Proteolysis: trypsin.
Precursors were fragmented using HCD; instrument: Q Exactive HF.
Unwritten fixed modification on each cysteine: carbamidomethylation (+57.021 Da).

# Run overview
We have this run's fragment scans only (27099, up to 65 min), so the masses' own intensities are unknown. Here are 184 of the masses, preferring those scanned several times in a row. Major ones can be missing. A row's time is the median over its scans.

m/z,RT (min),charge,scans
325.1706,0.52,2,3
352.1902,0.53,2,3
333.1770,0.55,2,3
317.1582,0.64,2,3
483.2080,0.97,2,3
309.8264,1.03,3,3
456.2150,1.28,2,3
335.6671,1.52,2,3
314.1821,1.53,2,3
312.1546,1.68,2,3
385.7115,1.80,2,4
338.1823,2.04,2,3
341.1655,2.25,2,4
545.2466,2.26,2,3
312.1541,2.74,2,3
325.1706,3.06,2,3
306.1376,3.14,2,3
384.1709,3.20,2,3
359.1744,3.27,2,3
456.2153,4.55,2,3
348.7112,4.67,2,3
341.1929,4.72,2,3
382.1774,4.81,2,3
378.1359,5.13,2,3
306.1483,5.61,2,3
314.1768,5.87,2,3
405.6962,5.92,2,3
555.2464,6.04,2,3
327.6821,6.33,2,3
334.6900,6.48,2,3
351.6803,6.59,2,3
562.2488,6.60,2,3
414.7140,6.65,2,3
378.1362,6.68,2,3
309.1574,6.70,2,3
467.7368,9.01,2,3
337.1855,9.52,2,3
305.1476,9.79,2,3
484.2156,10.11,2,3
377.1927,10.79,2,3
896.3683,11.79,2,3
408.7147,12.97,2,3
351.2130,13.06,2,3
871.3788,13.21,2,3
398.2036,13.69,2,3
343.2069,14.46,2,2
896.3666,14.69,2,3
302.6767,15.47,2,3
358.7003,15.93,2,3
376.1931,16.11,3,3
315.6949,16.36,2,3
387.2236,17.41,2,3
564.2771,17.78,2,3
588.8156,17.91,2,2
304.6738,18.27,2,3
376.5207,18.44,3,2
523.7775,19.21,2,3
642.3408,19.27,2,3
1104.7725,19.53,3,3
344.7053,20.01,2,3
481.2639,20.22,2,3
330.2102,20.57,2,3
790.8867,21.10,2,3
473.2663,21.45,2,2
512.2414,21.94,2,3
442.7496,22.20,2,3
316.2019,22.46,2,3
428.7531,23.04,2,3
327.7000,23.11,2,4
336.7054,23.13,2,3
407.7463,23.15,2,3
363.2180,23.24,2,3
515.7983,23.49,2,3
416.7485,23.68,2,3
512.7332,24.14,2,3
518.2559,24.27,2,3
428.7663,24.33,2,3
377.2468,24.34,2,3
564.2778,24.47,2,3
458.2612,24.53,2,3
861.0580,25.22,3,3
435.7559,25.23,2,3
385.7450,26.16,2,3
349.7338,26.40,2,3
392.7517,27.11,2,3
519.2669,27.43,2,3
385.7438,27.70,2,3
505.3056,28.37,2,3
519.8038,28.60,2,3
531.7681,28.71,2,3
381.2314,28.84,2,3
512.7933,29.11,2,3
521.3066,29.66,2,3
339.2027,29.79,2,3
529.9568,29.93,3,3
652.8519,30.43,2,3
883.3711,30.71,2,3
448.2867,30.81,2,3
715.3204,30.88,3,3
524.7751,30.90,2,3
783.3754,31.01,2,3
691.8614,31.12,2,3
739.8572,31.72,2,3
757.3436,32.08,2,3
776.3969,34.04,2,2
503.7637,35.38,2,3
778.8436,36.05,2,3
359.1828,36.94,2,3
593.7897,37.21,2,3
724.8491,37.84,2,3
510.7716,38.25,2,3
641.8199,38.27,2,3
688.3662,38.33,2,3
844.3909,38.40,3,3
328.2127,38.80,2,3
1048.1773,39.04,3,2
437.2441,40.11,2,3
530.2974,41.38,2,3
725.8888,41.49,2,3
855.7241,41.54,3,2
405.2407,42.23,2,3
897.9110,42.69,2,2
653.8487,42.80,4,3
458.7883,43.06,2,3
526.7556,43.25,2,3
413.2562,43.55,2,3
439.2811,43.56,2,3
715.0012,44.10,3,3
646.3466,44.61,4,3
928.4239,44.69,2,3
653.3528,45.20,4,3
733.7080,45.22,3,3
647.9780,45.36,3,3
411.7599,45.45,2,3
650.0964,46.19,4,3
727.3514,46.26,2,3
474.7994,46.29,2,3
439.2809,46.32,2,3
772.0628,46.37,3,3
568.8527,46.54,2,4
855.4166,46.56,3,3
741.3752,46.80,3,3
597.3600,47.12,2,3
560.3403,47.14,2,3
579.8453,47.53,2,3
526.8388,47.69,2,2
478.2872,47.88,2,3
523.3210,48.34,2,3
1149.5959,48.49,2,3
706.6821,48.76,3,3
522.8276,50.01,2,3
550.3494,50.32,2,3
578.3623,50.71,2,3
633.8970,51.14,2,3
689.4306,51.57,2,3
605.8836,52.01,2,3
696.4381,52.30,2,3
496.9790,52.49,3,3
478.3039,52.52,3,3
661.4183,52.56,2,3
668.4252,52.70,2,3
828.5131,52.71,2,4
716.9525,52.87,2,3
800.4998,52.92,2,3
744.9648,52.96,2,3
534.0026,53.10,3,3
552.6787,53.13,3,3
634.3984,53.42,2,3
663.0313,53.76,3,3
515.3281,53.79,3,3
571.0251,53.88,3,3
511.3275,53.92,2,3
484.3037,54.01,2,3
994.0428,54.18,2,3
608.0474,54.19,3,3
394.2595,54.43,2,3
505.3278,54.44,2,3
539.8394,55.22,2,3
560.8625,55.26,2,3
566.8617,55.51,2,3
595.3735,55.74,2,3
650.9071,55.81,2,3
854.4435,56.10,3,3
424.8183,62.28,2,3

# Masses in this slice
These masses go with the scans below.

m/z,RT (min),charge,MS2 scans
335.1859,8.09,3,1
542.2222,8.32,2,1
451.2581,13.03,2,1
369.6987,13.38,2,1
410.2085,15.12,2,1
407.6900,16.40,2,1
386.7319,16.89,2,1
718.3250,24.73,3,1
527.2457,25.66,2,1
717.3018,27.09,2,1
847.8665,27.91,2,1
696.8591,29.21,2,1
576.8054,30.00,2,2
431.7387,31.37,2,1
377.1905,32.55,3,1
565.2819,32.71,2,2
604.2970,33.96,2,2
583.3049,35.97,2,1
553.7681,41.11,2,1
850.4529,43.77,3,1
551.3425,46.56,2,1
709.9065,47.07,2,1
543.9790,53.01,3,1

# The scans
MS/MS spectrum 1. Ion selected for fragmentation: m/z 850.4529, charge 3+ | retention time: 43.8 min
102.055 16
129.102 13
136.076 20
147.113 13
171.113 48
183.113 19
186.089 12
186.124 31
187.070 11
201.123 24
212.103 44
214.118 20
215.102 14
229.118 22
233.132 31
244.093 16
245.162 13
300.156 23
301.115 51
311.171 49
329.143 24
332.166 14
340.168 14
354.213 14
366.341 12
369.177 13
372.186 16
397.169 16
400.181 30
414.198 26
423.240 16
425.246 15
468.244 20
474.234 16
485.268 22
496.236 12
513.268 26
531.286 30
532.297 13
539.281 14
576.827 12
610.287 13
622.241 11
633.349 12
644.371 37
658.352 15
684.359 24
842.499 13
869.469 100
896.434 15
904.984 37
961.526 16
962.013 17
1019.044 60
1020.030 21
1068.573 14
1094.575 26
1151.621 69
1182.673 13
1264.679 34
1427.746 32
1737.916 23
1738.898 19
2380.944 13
Call: IGENVDIAPNVYIGHDVVIGNNVK [confident, 99%]
Fragment assignments: 102.055 (imm(E)); 129.102 (y1-H2O); 136.076 (imm(Y)); 147.113 (y1); 171.113 (b2); 186.124 (internal NV-CO); 187.070 (internal GE); 201.123 (internal DI-CO); 212.103 (internal PN); 214.118 (internal NV); 215.102 (internal VD); 229.118 (internal DI); 244.093 (internal EN); 300.156 (b3); 301.115 (internal GEN); 311.171 (internal PNV); 329.143 (internal NVD); 397.169 (b4-NH3); 400.181 (internal GENV); 414.198 (b4); 474.234 (internal PNVY); 485.268 (a5); 496.236 (b5-NH3); 513.268 (b5); 531.286 (y5); 539.281 (y10-NH3^2); 610.287 (b6-H2O); 644.371 (y6); 842.499 (y8); 869.469 (y16^2); 904.984 (y17^2); 961.526 (y18^2); 1019.044 (y19^2); 1068.573 (y20^2); 1094.575 (y10); 1151.621 (y11); 1264.679 (y12); 1427.746 (y13); 1737.916 (y16)

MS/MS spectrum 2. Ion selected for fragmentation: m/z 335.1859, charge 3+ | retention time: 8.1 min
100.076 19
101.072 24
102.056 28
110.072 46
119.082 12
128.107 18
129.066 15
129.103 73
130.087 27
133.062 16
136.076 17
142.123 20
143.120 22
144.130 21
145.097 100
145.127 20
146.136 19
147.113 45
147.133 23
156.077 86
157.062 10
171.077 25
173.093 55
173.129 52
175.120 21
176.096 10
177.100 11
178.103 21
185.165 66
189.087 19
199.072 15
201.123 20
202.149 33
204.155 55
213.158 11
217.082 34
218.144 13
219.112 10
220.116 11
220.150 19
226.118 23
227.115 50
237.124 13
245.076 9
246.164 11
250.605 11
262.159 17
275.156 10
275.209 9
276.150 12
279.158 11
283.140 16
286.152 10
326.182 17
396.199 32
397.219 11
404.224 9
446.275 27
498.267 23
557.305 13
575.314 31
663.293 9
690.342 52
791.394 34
Call: IVTDEGNKK [confident, 99%]
Fragment assignments: 102.056 (imm(E)); 129.103 (y1-H2O); 130.087 (y1-NH3); 147.113 (y1); 185.165 (a2); 213.158 (b2); 275.209 (y2); 279.158 (y5-H2O^2); 396.199 (y7^2); 446.275 (y4); 557.305 (y5-H2O); 575.314 (y5); 690.342 (y6); 791.394 (y7)

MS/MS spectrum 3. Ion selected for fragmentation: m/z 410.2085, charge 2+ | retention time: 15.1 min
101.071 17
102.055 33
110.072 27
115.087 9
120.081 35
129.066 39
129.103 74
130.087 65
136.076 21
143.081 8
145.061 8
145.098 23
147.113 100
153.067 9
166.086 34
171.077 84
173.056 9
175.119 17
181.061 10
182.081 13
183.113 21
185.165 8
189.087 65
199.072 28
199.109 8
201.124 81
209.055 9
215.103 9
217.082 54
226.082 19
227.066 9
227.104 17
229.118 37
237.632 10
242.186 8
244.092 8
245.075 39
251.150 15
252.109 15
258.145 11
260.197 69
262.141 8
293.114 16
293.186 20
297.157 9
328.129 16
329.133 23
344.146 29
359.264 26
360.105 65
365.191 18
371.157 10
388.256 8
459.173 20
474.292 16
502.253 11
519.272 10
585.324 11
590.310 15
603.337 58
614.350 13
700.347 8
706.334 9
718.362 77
Call: TDEDVLK [confident, 99%]
Fragment assignments: 102.055 (imm(E)); 129.103 (y1-H2O); 130.087 (y1-NH3); 147.113 (y1); 189.087 (a2); 199.072 (b2-H2O); 217.082 (b2); 242.186 (y2-H2O); 260.197 (y2); 344.146 (internal EDV); 359.264 (y3); 360.105 (internal DED); 459.173 (internal DEDV); 474.292 (y4); 585.324 (y5-H2O); 603.337 (y5); 700.347 (y6-H2O); 718.362 (y6)

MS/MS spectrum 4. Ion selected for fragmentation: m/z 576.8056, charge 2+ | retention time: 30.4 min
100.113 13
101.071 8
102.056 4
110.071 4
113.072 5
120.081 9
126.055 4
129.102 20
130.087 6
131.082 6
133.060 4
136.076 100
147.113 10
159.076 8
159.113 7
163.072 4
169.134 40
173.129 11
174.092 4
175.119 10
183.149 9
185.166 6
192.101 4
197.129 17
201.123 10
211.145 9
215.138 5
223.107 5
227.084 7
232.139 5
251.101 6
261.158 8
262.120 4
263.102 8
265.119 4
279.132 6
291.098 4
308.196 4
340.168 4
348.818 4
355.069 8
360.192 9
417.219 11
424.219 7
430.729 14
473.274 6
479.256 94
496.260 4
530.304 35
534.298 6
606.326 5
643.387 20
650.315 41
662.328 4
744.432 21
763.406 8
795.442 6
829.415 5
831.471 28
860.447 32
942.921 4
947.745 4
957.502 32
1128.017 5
Call: GTYSTILNAGR [confident, 99%]
Fragment assignments: 131.082 (a2); 136.076 (imm(Y)); 159.076 (b2); 175.119 (y1); 232.139 (y2); 417.219 (y4); 530.304 (y5); 643.387 (y6); 744.432 (y7); 831.471 (y8)

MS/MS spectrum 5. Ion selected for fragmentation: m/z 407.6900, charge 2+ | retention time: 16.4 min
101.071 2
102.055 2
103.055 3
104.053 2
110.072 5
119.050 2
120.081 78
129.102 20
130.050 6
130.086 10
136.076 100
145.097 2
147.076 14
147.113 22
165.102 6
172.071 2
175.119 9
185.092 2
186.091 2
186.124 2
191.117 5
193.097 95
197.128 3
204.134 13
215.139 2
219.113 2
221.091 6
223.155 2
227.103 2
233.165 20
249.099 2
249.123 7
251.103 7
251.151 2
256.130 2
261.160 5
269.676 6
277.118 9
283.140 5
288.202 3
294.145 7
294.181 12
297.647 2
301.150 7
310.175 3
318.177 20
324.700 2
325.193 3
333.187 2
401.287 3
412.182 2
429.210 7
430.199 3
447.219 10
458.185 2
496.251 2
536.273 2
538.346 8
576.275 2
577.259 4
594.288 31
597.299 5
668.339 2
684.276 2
Call: GYFENGK [confident, 98%]
Fragment assignments: 102.055 (imm(E)); 120.081 (imm(F)); 129.102 (y1-H2O); 130.086 (y1-NH3); 136.076 (imm(Y)); 147.113 (y1); 172.071 (internal NG); 186.124 (y2-H2O); 193.097 (a2); 204.134 (y2); 221.091 (b2); 249.123 (internal FE-CO); 277.118 (internal FE); 297.647 (y5^2); 301.150 (y3-NH3); 318.177 (y3); 429.210 (y4-H2O); 447.219 (y4); 576.275 (y5-H2O); 577.259 (y5-NH3); 594.288 (y5)

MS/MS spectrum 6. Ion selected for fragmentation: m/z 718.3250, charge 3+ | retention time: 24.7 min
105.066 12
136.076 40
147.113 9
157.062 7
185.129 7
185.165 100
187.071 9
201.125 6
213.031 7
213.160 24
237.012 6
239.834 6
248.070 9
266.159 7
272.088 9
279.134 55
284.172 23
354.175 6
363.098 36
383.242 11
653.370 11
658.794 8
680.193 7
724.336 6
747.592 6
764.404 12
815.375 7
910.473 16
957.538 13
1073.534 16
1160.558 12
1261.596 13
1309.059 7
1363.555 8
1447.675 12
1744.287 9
Call: VISCDMGETSYEQGNVVHK [confident, 99%]
Fragment assignments: 136.076 (imm(Y)); 147.113 (y1); 185.165 (a2); 187.071 (internal GE); 201.125 (internal IS); 213.160 (b2); 248.070 (internal SC); 266.159 (y2-H2O); 284.172 (y2); 363.098 (internal SCD); 383.242 (y3); 653.370 (y6); 724.336 (y13^2); 764.404 (y7-NH3); 910.473 (y8); 1073.534 (y9); 1160.558 (y10); 1261.596 (y11); 1447.675 (y13)

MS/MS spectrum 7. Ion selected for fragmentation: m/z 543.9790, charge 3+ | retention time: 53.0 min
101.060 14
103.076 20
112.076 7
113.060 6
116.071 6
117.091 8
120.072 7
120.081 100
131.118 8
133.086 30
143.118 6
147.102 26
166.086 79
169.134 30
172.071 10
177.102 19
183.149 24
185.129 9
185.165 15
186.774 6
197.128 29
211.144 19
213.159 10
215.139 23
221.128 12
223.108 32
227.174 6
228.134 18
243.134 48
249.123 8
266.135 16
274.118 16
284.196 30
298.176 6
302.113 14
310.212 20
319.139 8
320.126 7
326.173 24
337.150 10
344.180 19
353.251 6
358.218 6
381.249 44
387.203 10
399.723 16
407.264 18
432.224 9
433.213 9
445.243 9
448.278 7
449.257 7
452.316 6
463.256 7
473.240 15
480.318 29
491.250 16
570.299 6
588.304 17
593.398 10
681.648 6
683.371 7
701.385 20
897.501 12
Call: IETFPLPVIAVINGF [confident, 99%]
Fragment assignments: 120.081 (imm(F)); 166.086 (y1); 169.134 (internal PV-CO); 172.071 (internal NG); 183.149 (internal PL-CO); 185.129 (internal IA); 185.165 (internal VI-CO); 197.128 (internal PV); 211.144 (internal PL); 213.159 (internal VI); 215.139 (a2); 221.128 (internal TF-CO); 223.108 (y2); 228.134 (internal IN); 243.134 (b2); 249.123 (internal TF); 284.196 (internal VIA); 310.212 (internal LPV); 319.139 (y3-H2O); 320.126 (y3-NH3); 326.173 (b3-H2O); 337.150 (y3); 344.180 (b3); 381.249 (internal PVIA); 407.264 (internal PLPV); 432.224 (y4-H2O); 433.213 (y4-NH3); 463.256 (a4); 473.240 (b4-H2O); 480.318 (internal PVIAV); 491.250 (b4); 588.304 (b5); 593.398 (internal PVIAVI); 683.371 (b6-H2O); 701.385 (b6); 897.501 (b8)

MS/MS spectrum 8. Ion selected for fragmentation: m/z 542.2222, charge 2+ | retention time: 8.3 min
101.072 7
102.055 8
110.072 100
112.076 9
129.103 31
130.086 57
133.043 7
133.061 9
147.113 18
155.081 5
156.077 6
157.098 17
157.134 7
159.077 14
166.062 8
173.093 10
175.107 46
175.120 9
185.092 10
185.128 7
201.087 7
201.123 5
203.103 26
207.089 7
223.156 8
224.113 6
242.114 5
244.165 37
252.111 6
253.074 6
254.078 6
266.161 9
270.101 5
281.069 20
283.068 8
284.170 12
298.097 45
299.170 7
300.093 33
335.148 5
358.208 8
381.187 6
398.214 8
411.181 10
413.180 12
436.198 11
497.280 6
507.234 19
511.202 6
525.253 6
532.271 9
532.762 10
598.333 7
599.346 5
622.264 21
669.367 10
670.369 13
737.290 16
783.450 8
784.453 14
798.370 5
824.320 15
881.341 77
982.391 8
Call: TTGSDDATCR [confident, 99%]
Fragment assignments: 133.043 (imm(C(cam))); 175.107 (a2); 175.120 (y1); 185.092 (b2-H2O); 203.103 (b2); 242.114 (b3-H2O); 335.148 (y2); 436.198 (y3); 507.234 (y4); 622.264 (y5); 737.290 (y6); 824.320 (y7); 881.341 (y8); 982.391 (y9)

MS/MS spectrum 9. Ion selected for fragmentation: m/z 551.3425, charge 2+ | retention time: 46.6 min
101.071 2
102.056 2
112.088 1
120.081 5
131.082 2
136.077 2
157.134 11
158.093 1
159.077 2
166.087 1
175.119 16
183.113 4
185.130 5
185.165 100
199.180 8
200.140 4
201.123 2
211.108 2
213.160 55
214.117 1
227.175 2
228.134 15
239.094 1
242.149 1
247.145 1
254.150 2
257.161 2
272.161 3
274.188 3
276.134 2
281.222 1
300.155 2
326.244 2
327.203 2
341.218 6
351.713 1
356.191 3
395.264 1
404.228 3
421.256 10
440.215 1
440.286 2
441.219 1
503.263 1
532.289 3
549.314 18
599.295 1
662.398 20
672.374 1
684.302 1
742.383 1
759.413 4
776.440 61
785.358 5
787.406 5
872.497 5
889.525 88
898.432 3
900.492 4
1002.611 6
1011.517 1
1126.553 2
Call: VIINLQFVR [confident, 99%]
Fragment assignments: 101.071 (imm(Q)); 112.088 (imm(R-NH3)); 120.081 (imm(F)); 158.093 (y1-NH3); 175.119 (y1); 185.165 (a2); 199.180 (internal II-CO); 200.140 (internal IN-CO); 213.160 (b2); 227.175 (internal II); 228.134 (internal IN); 242.149 (internal LQ); 247.145 (internal FV); 257.161 (y2-NH3); 274.188 (y2); 276.134 (internal QF); 326.244 (b3); 341.218 (internal IIN); 356.191 (internal NLQ); 404.228 (y3-NH3); 421.256 (y3); 440.286 (b4); 503.263 (internal NLQF); 532.289 (y4-NH3); 549.314 (y4); 662.398 (y5); 759.413 (y6-NH3); 776.440 (y6); 872.497 (y7-NH3); 889.525 (y7); 1002.611 (y8)
Likely co-fragmented peptide: ALSAIADLLTNEHER (3+), giving 185.130 (b2); 272.161 (b3); 441.219 (y3); 684.302 (y5); 785.358 (y6); 898.432 (y7); 1011.517 (y8); 1126.553 (y9)

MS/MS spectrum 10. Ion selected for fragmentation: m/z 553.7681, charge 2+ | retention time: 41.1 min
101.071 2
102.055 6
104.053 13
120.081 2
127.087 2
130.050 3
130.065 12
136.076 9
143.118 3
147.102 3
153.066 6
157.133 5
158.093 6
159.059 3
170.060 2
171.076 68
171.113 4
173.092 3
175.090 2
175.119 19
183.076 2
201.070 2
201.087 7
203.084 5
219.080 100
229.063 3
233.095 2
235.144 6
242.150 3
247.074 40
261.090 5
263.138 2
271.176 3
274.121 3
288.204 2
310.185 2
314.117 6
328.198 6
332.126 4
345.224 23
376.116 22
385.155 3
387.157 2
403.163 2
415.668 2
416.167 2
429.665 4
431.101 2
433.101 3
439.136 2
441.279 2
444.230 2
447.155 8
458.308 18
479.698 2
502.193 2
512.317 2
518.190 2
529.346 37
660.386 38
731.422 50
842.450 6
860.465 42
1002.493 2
Call: DMEAMAIGLR [confident, 99%]
Fragment assignments: 102.055 (imm(E)); 104.053 (imm(M)); 143.118 (internal IG-CO); 158.093 (y1-NH3); 171.113 (internal IG); 173.092 (internal EA-CO); 175.090 (internal AM-CO); 175.119 (y1); 183.076 (internal EA-H2O); 201.087 (internal EA); 203.084 (internal AM); 219.080 (a2); 229.063 (b2-H2O); 233.095 (internal ME-CO); 242.150 (internal AIG); 247.074 (b2); 261.090 (internal ME); 271.176 (y2-NH3); 274.121 (internal AMA); 288.204 (y2); 314.117 (internal MEA-H2O); 328.198 (y3-NH3); 332.126 (internal MEA); 345.224 (y3); 376.116 (b3); 403.163 (internal EAMA); 441.279 (y4-NH3); 447.155 (b4); 458.308 (y4); 512.317 (y5-NH3); 529.346 (y5); 660.386 (y6); 731.422 (y7); 842.450 (y8-H2O); 860.465 (y8)

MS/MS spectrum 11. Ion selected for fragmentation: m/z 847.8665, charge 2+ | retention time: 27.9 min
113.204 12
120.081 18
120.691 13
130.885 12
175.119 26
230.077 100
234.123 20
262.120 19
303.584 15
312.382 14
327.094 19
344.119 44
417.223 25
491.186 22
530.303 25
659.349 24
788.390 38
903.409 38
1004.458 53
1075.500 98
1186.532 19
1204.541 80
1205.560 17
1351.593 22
Call: DNNFEATDEELNQR [confident, 99%]
Fragment assignments: 120.081 (imm(F)); 175.119 (y1); 230.077 (b2); 234.123 (internal NF-CO); 262.120 (internal NF); 327.094 (b3-NH3); 344.119 (b3); 417.223 (y3); 491.186 (b4); 530.303 (y4); 659.349 (y5); 788.390 (y6); 903.409 (y7); 1004.458 (y8); 1075.500 (y9); 1186.532 (y10-H2O); 1204.541 (y10); 1351.593 (y11)

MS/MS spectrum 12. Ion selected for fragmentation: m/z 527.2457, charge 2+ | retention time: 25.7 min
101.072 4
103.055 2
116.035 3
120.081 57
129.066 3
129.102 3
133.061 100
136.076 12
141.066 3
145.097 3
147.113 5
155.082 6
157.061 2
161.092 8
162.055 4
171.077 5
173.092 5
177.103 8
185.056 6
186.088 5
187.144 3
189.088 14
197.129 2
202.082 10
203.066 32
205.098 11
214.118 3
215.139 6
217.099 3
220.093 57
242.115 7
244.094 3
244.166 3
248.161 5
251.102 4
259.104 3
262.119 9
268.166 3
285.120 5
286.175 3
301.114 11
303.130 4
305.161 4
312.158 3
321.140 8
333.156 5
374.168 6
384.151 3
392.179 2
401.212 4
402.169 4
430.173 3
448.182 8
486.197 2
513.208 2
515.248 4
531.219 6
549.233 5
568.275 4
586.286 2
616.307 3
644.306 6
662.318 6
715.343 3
Call: FGGADTLATSN [confident, 99%]
Fragment assignments: 101.072 (internal GA-CO); 116.035 (y1-NH3); 120.081 (imm(F)); 129.066 (internal GA); 133.061 (y1); 145.097 (internal AT-CO); 155.082 (internal AT-H2O); 161.092 (internal TS-CO); 171.077 (internal TS-H2O); 173.092 (internal AT); 177.103 (a2); 186.088 (internal GGA); 187.144 (internal TL-CO); 189.088 (internal TS); 197.129 (internal TL-H2O); 202.082 (y2-H2O); 203.066 (y2-NH3); 205.098 (b2); 215.139 (internal TL); 220.093 (y2); 244.094 (internal GAD); 262.119 (b3); 268.166 (internal TLA-H2O); 286.175 (internal TLA); 301.114 (internal GGAD); 303.130 (y3-H2O); 305.161 (a4); 321.140 (y3); 333.156 (b4); 374.168 (y4-H2O); 392.179 (y4); 430.173 (b5-H2O); 448.182 (b5); 531.219 (b6-H2O); 549.233 (b6); 644.306 (b7-H2O); 662.318 (b7); 715.343 (b8-H2O)

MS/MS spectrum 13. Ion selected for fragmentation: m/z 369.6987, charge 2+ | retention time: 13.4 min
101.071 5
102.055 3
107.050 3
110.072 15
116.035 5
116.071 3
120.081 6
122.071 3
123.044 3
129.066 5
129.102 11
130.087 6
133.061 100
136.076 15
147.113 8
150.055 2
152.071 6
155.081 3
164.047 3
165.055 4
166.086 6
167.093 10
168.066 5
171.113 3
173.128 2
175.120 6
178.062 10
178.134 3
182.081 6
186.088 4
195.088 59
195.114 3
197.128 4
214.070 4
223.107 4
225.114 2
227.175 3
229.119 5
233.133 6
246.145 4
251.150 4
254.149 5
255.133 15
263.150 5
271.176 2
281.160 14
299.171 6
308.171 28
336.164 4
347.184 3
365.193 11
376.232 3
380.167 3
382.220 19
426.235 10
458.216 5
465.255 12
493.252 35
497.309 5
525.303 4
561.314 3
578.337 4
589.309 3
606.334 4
Call: GHLGQIN [fairly confident, 95%]
Fragment assignments: 101.071 (imm(Q)); 110.072 (imm(H)); 116.035 (y1-NH3); 133.061 (y1); 167.093 (a2); 171.113 (internal LG); 186.088 (internal GQ); 195.088 (b2); 229.119 (y2-NH3); 246.145 (y2); 251.150 (internal HL); 299.171 (internal LGQ); 308.171 (b3); 347.184 (b4-H2O); 365.193 (b4); 465.255 (a5); 493.252 (b5); 578.337 (a6); 589.309 (b6-NH3); 606.334 (b6)

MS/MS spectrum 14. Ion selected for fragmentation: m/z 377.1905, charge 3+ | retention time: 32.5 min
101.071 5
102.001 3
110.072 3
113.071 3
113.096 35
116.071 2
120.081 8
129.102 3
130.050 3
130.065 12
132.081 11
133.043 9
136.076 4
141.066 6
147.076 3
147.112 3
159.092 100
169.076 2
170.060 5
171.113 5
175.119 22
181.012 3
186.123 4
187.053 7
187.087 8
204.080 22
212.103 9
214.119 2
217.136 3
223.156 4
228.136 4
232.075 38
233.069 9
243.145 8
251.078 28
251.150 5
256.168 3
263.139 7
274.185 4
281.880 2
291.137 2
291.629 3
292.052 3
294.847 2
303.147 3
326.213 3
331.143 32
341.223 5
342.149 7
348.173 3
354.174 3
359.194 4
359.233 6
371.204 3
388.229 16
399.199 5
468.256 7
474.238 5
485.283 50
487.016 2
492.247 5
Call: CAVQWPNVR [confident, 99%]
Fragment assignments: 101.071 (imm(Q)); 133.043 (a1); 159.092 (imm(W)); 171.113 (internal AV); 175.119 (y1); 186.123 (internal NV-CO); 204.080 (a2); 212.103 (internal PN); 214.119 (internal NV); 228.136 (internal VQ); 232.075 (b2); 243.145 (y4^2); 274.185 (y2); 303.147 (a3); 331.143 (b3); 371.204 (y3-NH3); 388.229 (y3); 468.256 (y4-NH3); 485.283 (y4)

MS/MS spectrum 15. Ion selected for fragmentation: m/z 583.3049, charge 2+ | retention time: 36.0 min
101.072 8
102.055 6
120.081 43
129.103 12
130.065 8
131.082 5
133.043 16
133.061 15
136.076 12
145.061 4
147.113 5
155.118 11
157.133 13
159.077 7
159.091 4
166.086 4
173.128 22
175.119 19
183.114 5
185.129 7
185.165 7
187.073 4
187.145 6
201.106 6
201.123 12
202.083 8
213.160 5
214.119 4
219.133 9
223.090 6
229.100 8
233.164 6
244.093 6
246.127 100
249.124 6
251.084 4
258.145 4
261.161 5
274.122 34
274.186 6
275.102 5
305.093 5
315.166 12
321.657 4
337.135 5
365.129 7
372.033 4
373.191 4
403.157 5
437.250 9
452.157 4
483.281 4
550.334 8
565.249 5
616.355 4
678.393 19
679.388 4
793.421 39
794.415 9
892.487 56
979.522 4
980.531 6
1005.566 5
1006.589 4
Call: CLVDQIYVR [confident, 99%]
Fragment assignments: 101.072 (imm(Q)); 133.043 (a1); 136.076 (imm(Y)); 175.119 (y1); 185.165 (internal LV-CO); 213.160 (internal LV); 244.093 (internal DQ); 246.127 (a2); 274.122 (b2); 274.186 (y2); 373.191 (b3); 437.250 (y3); 550.334 (y4); 678.393 (y5); 793.421 (y6); 892.487 (y7); 1005.566 (y8)

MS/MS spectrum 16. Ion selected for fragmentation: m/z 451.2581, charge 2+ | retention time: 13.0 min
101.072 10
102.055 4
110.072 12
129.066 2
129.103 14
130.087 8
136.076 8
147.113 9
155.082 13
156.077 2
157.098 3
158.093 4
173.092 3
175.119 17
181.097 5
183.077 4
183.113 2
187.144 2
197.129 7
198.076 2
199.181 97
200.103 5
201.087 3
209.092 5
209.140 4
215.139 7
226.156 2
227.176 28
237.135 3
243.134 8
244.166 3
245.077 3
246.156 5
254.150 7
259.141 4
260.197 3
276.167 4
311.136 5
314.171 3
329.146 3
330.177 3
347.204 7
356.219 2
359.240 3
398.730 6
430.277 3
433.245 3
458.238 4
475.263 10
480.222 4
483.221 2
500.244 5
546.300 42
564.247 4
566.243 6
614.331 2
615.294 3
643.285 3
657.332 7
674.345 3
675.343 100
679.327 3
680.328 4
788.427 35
Call: ILEAQATR [confident, 99%]
Fragment assignments: 101.072 (imm(Q)); 102.055 (imm(E)); 155.082 (internal AT-H2O); 158.093 (y1-NH3); 173.092 (internal AT); 175.119 (y1); 183.077 (internal EA-H2O); 199.181 (a2); 200.103 (internal AQ); 201.087 (internal EA); 215.139 (internal LE-CO); 227.176 (b2); 243.134 (internal LE); 259.141 (y2-NH3); 276.167 (y2); 311.136 (internal EAQ-H2O); 314.171 (internal LEA); 329.146 (internal EAQ); 330.177 (y3-NH3); 347.204 (y3); 356.219 (b3); 458.238 (y4-NH3); 475.263 (y4); 546.300 (y5); 657.332 (y6-H2O); 675.343 (y6); 788.427 (y7)

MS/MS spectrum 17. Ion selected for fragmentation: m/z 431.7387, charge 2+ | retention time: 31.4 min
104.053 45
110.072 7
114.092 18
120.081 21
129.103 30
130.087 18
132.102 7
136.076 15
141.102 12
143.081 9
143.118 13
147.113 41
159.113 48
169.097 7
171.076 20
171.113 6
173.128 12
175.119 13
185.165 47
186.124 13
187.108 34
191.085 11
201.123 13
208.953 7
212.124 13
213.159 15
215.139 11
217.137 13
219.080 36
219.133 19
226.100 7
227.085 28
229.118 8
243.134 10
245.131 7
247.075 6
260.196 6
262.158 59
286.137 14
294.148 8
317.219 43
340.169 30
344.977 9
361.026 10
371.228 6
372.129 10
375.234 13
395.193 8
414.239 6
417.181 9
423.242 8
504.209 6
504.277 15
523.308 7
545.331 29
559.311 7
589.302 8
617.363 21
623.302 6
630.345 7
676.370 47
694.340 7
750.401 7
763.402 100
Call: VSMLDGIK [confident, 99%]
Fragment assignments: 104.053 (imm(M)); 129.103 (y1-H2O); 130.087 (y1-NH3); 147.113 (y1); 159.113 (a2); 169.097 (b2-H2O); 187.108 (b2); 260.196 (y2); 317.219 (y3); 414.239 (y4-H2O); 417.181 (internal MLDG); 545.331 (y5); 676.370 (y6); 763.402 (y7)

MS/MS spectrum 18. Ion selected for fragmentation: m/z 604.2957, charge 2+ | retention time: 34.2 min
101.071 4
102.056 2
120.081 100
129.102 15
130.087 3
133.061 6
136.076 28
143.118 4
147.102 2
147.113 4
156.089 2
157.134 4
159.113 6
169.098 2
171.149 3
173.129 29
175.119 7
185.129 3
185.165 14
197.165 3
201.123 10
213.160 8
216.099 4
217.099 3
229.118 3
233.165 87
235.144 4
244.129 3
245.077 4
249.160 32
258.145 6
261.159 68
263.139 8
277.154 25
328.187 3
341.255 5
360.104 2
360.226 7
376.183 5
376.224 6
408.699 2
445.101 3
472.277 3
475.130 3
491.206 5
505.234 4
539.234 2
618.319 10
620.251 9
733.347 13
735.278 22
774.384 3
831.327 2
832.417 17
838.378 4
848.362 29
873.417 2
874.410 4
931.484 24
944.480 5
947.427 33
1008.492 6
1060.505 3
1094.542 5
Call: FLVLDEDDNK [confident, 99%]
Fragment assignments: 102.056 (imm(E)); 120.081 (imm(F)); 129.102 (y1-H2O); 130.087 (y1-NH3); 147.113 (y1); 185.165 (internal LV-CO); 201.123 (internal LD-CO); 213.160 (internal LV); 229.118 (internal LD); 233.165 (a2); 244.129 (y2-NH3); 245.077 (internal DE); 261.159 (b2); 328.187 (internal VLD); 360.104 (internal DED); 360.226 (b3); 376.183 (y3); 475.130 (internal DEDD); 491.206 (y4); 620.251 (y5); 735.278 (y6); 831.327 (y7-NH3); 832.417 (b7); 848.362 (y7); 947.427 (b8); 1060.505 (y9)

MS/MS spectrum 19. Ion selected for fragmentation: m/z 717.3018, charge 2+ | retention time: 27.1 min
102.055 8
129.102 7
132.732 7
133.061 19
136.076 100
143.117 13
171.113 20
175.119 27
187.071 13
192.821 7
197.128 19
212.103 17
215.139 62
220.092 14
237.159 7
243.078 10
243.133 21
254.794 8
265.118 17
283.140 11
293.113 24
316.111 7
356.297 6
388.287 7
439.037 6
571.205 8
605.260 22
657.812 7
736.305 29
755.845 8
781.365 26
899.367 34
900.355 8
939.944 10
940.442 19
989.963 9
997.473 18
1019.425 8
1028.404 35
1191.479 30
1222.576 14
Call: EIYEYMNNSDR [confident, 99%]
Fragment assignments: 102.055 (a1); 136.076 (imm(Y)); 175.119 (y1); 215.139 (a2); 243.133 (b2); 265.118 (internal YE-CO); 293.113 (internal YE); 605.260 (y5); 736.305 (y6); 899.367 (y7); 1028.404 (y8); 1191.479 (y9)

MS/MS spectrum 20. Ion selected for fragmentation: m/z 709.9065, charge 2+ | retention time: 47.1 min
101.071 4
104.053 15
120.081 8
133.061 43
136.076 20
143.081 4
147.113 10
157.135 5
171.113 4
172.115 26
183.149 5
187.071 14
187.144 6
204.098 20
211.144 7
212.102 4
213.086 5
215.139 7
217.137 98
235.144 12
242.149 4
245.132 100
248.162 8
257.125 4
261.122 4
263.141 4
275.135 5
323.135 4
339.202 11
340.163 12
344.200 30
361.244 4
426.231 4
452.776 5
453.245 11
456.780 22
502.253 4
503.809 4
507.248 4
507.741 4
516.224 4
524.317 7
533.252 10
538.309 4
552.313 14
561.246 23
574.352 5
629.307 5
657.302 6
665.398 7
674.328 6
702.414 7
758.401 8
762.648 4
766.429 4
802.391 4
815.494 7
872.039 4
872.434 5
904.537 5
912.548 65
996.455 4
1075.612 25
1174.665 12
Call: MIVYPLQNVITK [confident, 99%]
Fragment assignments: 101.071 (imm(Q)); 104.053 (imm(M)); 136.076 (imm(Y)); 147.113 (y1); 183.149 (internal PL-CO); 187.144 (internal IT-CO); 211.144 (internal PL); 215.139 (internal IT); 217.137 (a2); 235.144 (internal VY-CO); 242.149 (internal LQ); 245.132 (b2); 248.162 (y2); 261.122 (internal YP); 263.141 (internal VY); 339.202 (internal PLQ); 344.200 (b3); 361.244 (y3); 453.245 (internal PLQN); 456.780 (y8^2); 538.309 (y9^2); 552.313 (internal PLQNV); 574.352 (y5); 665.398 (internal PLQNVI); 702.414 (y6); 815.494 (y7); 912.548 (y8); 1075.612 (y9); 1174.665 (y10)

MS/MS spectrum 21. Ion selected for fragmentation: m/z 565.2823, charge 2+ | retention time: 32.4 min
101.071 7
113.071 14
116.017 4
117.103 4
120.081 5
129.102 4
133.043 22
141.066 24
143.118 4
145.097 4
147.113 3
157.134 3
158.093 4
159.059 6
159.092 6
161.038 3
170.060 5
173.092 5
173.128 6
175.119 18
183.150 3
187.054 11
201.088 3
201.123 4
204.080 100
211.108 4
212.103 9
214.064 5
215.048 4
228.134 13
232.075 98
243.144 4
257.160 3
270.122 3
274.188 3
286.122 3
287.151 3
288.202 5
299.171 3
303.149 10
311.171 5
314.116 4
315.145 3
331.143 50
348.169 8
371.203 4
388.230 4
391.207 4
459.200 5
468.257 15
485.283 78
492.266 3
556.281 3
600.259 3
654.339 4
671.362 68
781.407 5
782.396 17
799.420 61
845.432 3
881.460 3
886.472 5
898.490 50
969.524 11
Same neutral mass as scan 14, at another charge and at about the same time. Recurring here: scan 14's b2, b3, y1, y2, y3, y4 and y4^2.
Call: CAVQWPNVR [confident, 99%]
Fragment assignments: 101.071 (imm(Q)); 133.043 (a1); 158.093 (y1-NH3); 159.092 (imm(W)); 175.119 (y1); 204.080 (a2); 212.103 (internal PN); 214.064 (b2-H2O); 228.134 (internal VQ); 232.075 (b2); 243.144 (y4^2); 257.160 (y2-NH3); 274.188 (y2); 287.151 (internal QW-CO); 299.171 (internal AVQ); 303.149 (a3); 311.171 (internal PNV); 315.145 (internal QW); 331.143 (b3); 371.203 (y3-NH3); 388.230 (y3); 459.200 (b4); 468.257 (y4-NH3); 485.283 (y4); 556.281 (parent-H2O^2); 654.339 (y5-NH3); 671.362 (y5); 782.396 (y6-NH3); 799.420 (y6); 881.460 (y7-NH3); 898.490 (y7); 969.524 (y8)

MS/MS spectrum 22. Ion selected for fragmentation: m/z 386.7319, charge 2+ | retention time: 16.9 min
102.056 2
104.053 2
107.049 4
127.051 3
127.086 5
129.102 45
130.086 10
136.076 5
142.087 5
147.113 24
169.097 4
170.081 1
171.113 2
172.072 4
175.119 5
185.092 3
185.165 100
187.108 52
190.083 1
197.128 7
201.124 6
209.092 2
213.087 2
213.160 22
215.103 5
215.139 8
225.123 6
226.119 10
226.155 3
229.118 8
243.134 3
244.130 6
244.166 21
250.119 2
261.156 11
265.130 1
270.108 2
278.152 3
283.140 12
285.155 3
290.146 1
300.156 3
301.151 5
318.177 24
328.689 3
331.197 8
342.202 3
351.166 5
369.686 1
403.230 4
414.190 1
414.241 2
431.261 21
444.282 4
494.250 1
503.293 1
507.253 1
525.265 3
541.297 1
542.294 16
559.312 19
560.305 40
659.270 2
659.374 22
Call: LVELGNK [confident, 99%]
Fragment assignments: 102.056 (imm(E)); 129.102 (y1-H2O); 130.086 (y1-NH3); 147.113 (y1); 171.113 (internal LG); 172.072 (internal GN); 185.165 (a2); 201.124 (internal VE-CO); 213.160 (b2); 215.139 (internal EL-CO); 225.123 (internal EL-H2O); 229.118 (internal VE); 243.134 (internal EL); 244.130 (y2-NH3); 261.156 (y2); 285.155 (internal LGN); 300.156 (internal ELG); 301.151 (y3-NH3); 318.177 (y3); 342.202 (b3); 431.261 (y4); 542.294 (y5-H2O); 560.305 (y5); 659.374 (y6)

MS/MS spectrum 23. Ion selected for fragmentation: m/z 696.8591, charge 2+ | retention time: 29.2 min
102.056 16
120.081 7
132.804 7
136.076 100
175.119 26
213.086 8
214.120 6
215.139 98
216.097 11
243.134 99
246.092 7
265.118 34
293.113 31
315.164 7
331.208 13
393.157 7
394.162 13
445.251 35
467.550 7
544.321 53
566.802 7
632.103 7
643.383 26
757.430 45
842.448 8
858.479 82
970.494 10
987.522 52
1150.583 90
Call: LEYETNVVNGVR [confident, 99%]
Fragment assignments: 102.056 (imm(E)); 136.076 (imm(Y)); 175.119 (y1); 214.120 (internal NV); 215.139 (a2); 216.097 (internal TN); 243.134 (b2); 265.118 (internal EY-CO); 293.113 (internal EY); 315.164 (internal TNV); 331.208 (y3); 394.162 (internal YET); 445.251 (y4); 544.321 (y5); 643.383 (y6); 757.430 (y7); 858.479 (y8); 970.494 (y9-NH3); 987.522 (y9); 1150.583 (y10)

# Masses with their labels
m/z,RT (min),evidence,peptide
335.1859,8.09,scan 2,IVTDEGNKK
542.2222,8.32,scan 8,TTGSDDATCR
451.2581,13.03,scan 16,ILEAQATR
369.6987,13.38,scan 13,GHLGQIN
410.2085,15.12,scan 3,TDEDVLK
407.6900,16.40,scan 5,GYFENGK
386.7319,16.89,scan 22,LVELGNK
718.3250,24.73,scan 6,VISCDMGETSYEQGNVVHK
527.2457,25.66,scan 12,FGGADTLATSN
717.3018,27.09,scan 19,EIYEYMNNSDR
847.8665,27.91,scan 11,DNNFEATDEELNQR
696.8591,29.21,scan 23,LEYETNVVNGVR
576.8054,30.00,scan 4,GTYSTILNAGR
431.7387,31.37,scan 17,VSMLDGIK
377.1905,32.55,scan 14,CAVQWPNVR
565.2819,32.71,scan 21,CAVQWPNVR
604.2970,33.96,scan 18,FLVLDEDDNK
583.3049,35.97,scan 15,CLVDQIYVR
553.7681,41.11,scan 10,DMEAMAIGLR
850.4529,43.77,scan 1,IGENVDIAPNVYIGHDVVIGNNVK
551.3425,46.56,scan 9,VIINLQFVR
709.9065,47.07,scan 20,MIVYPLQNVITK
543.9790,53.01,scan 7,IETFPLPVIAVINGF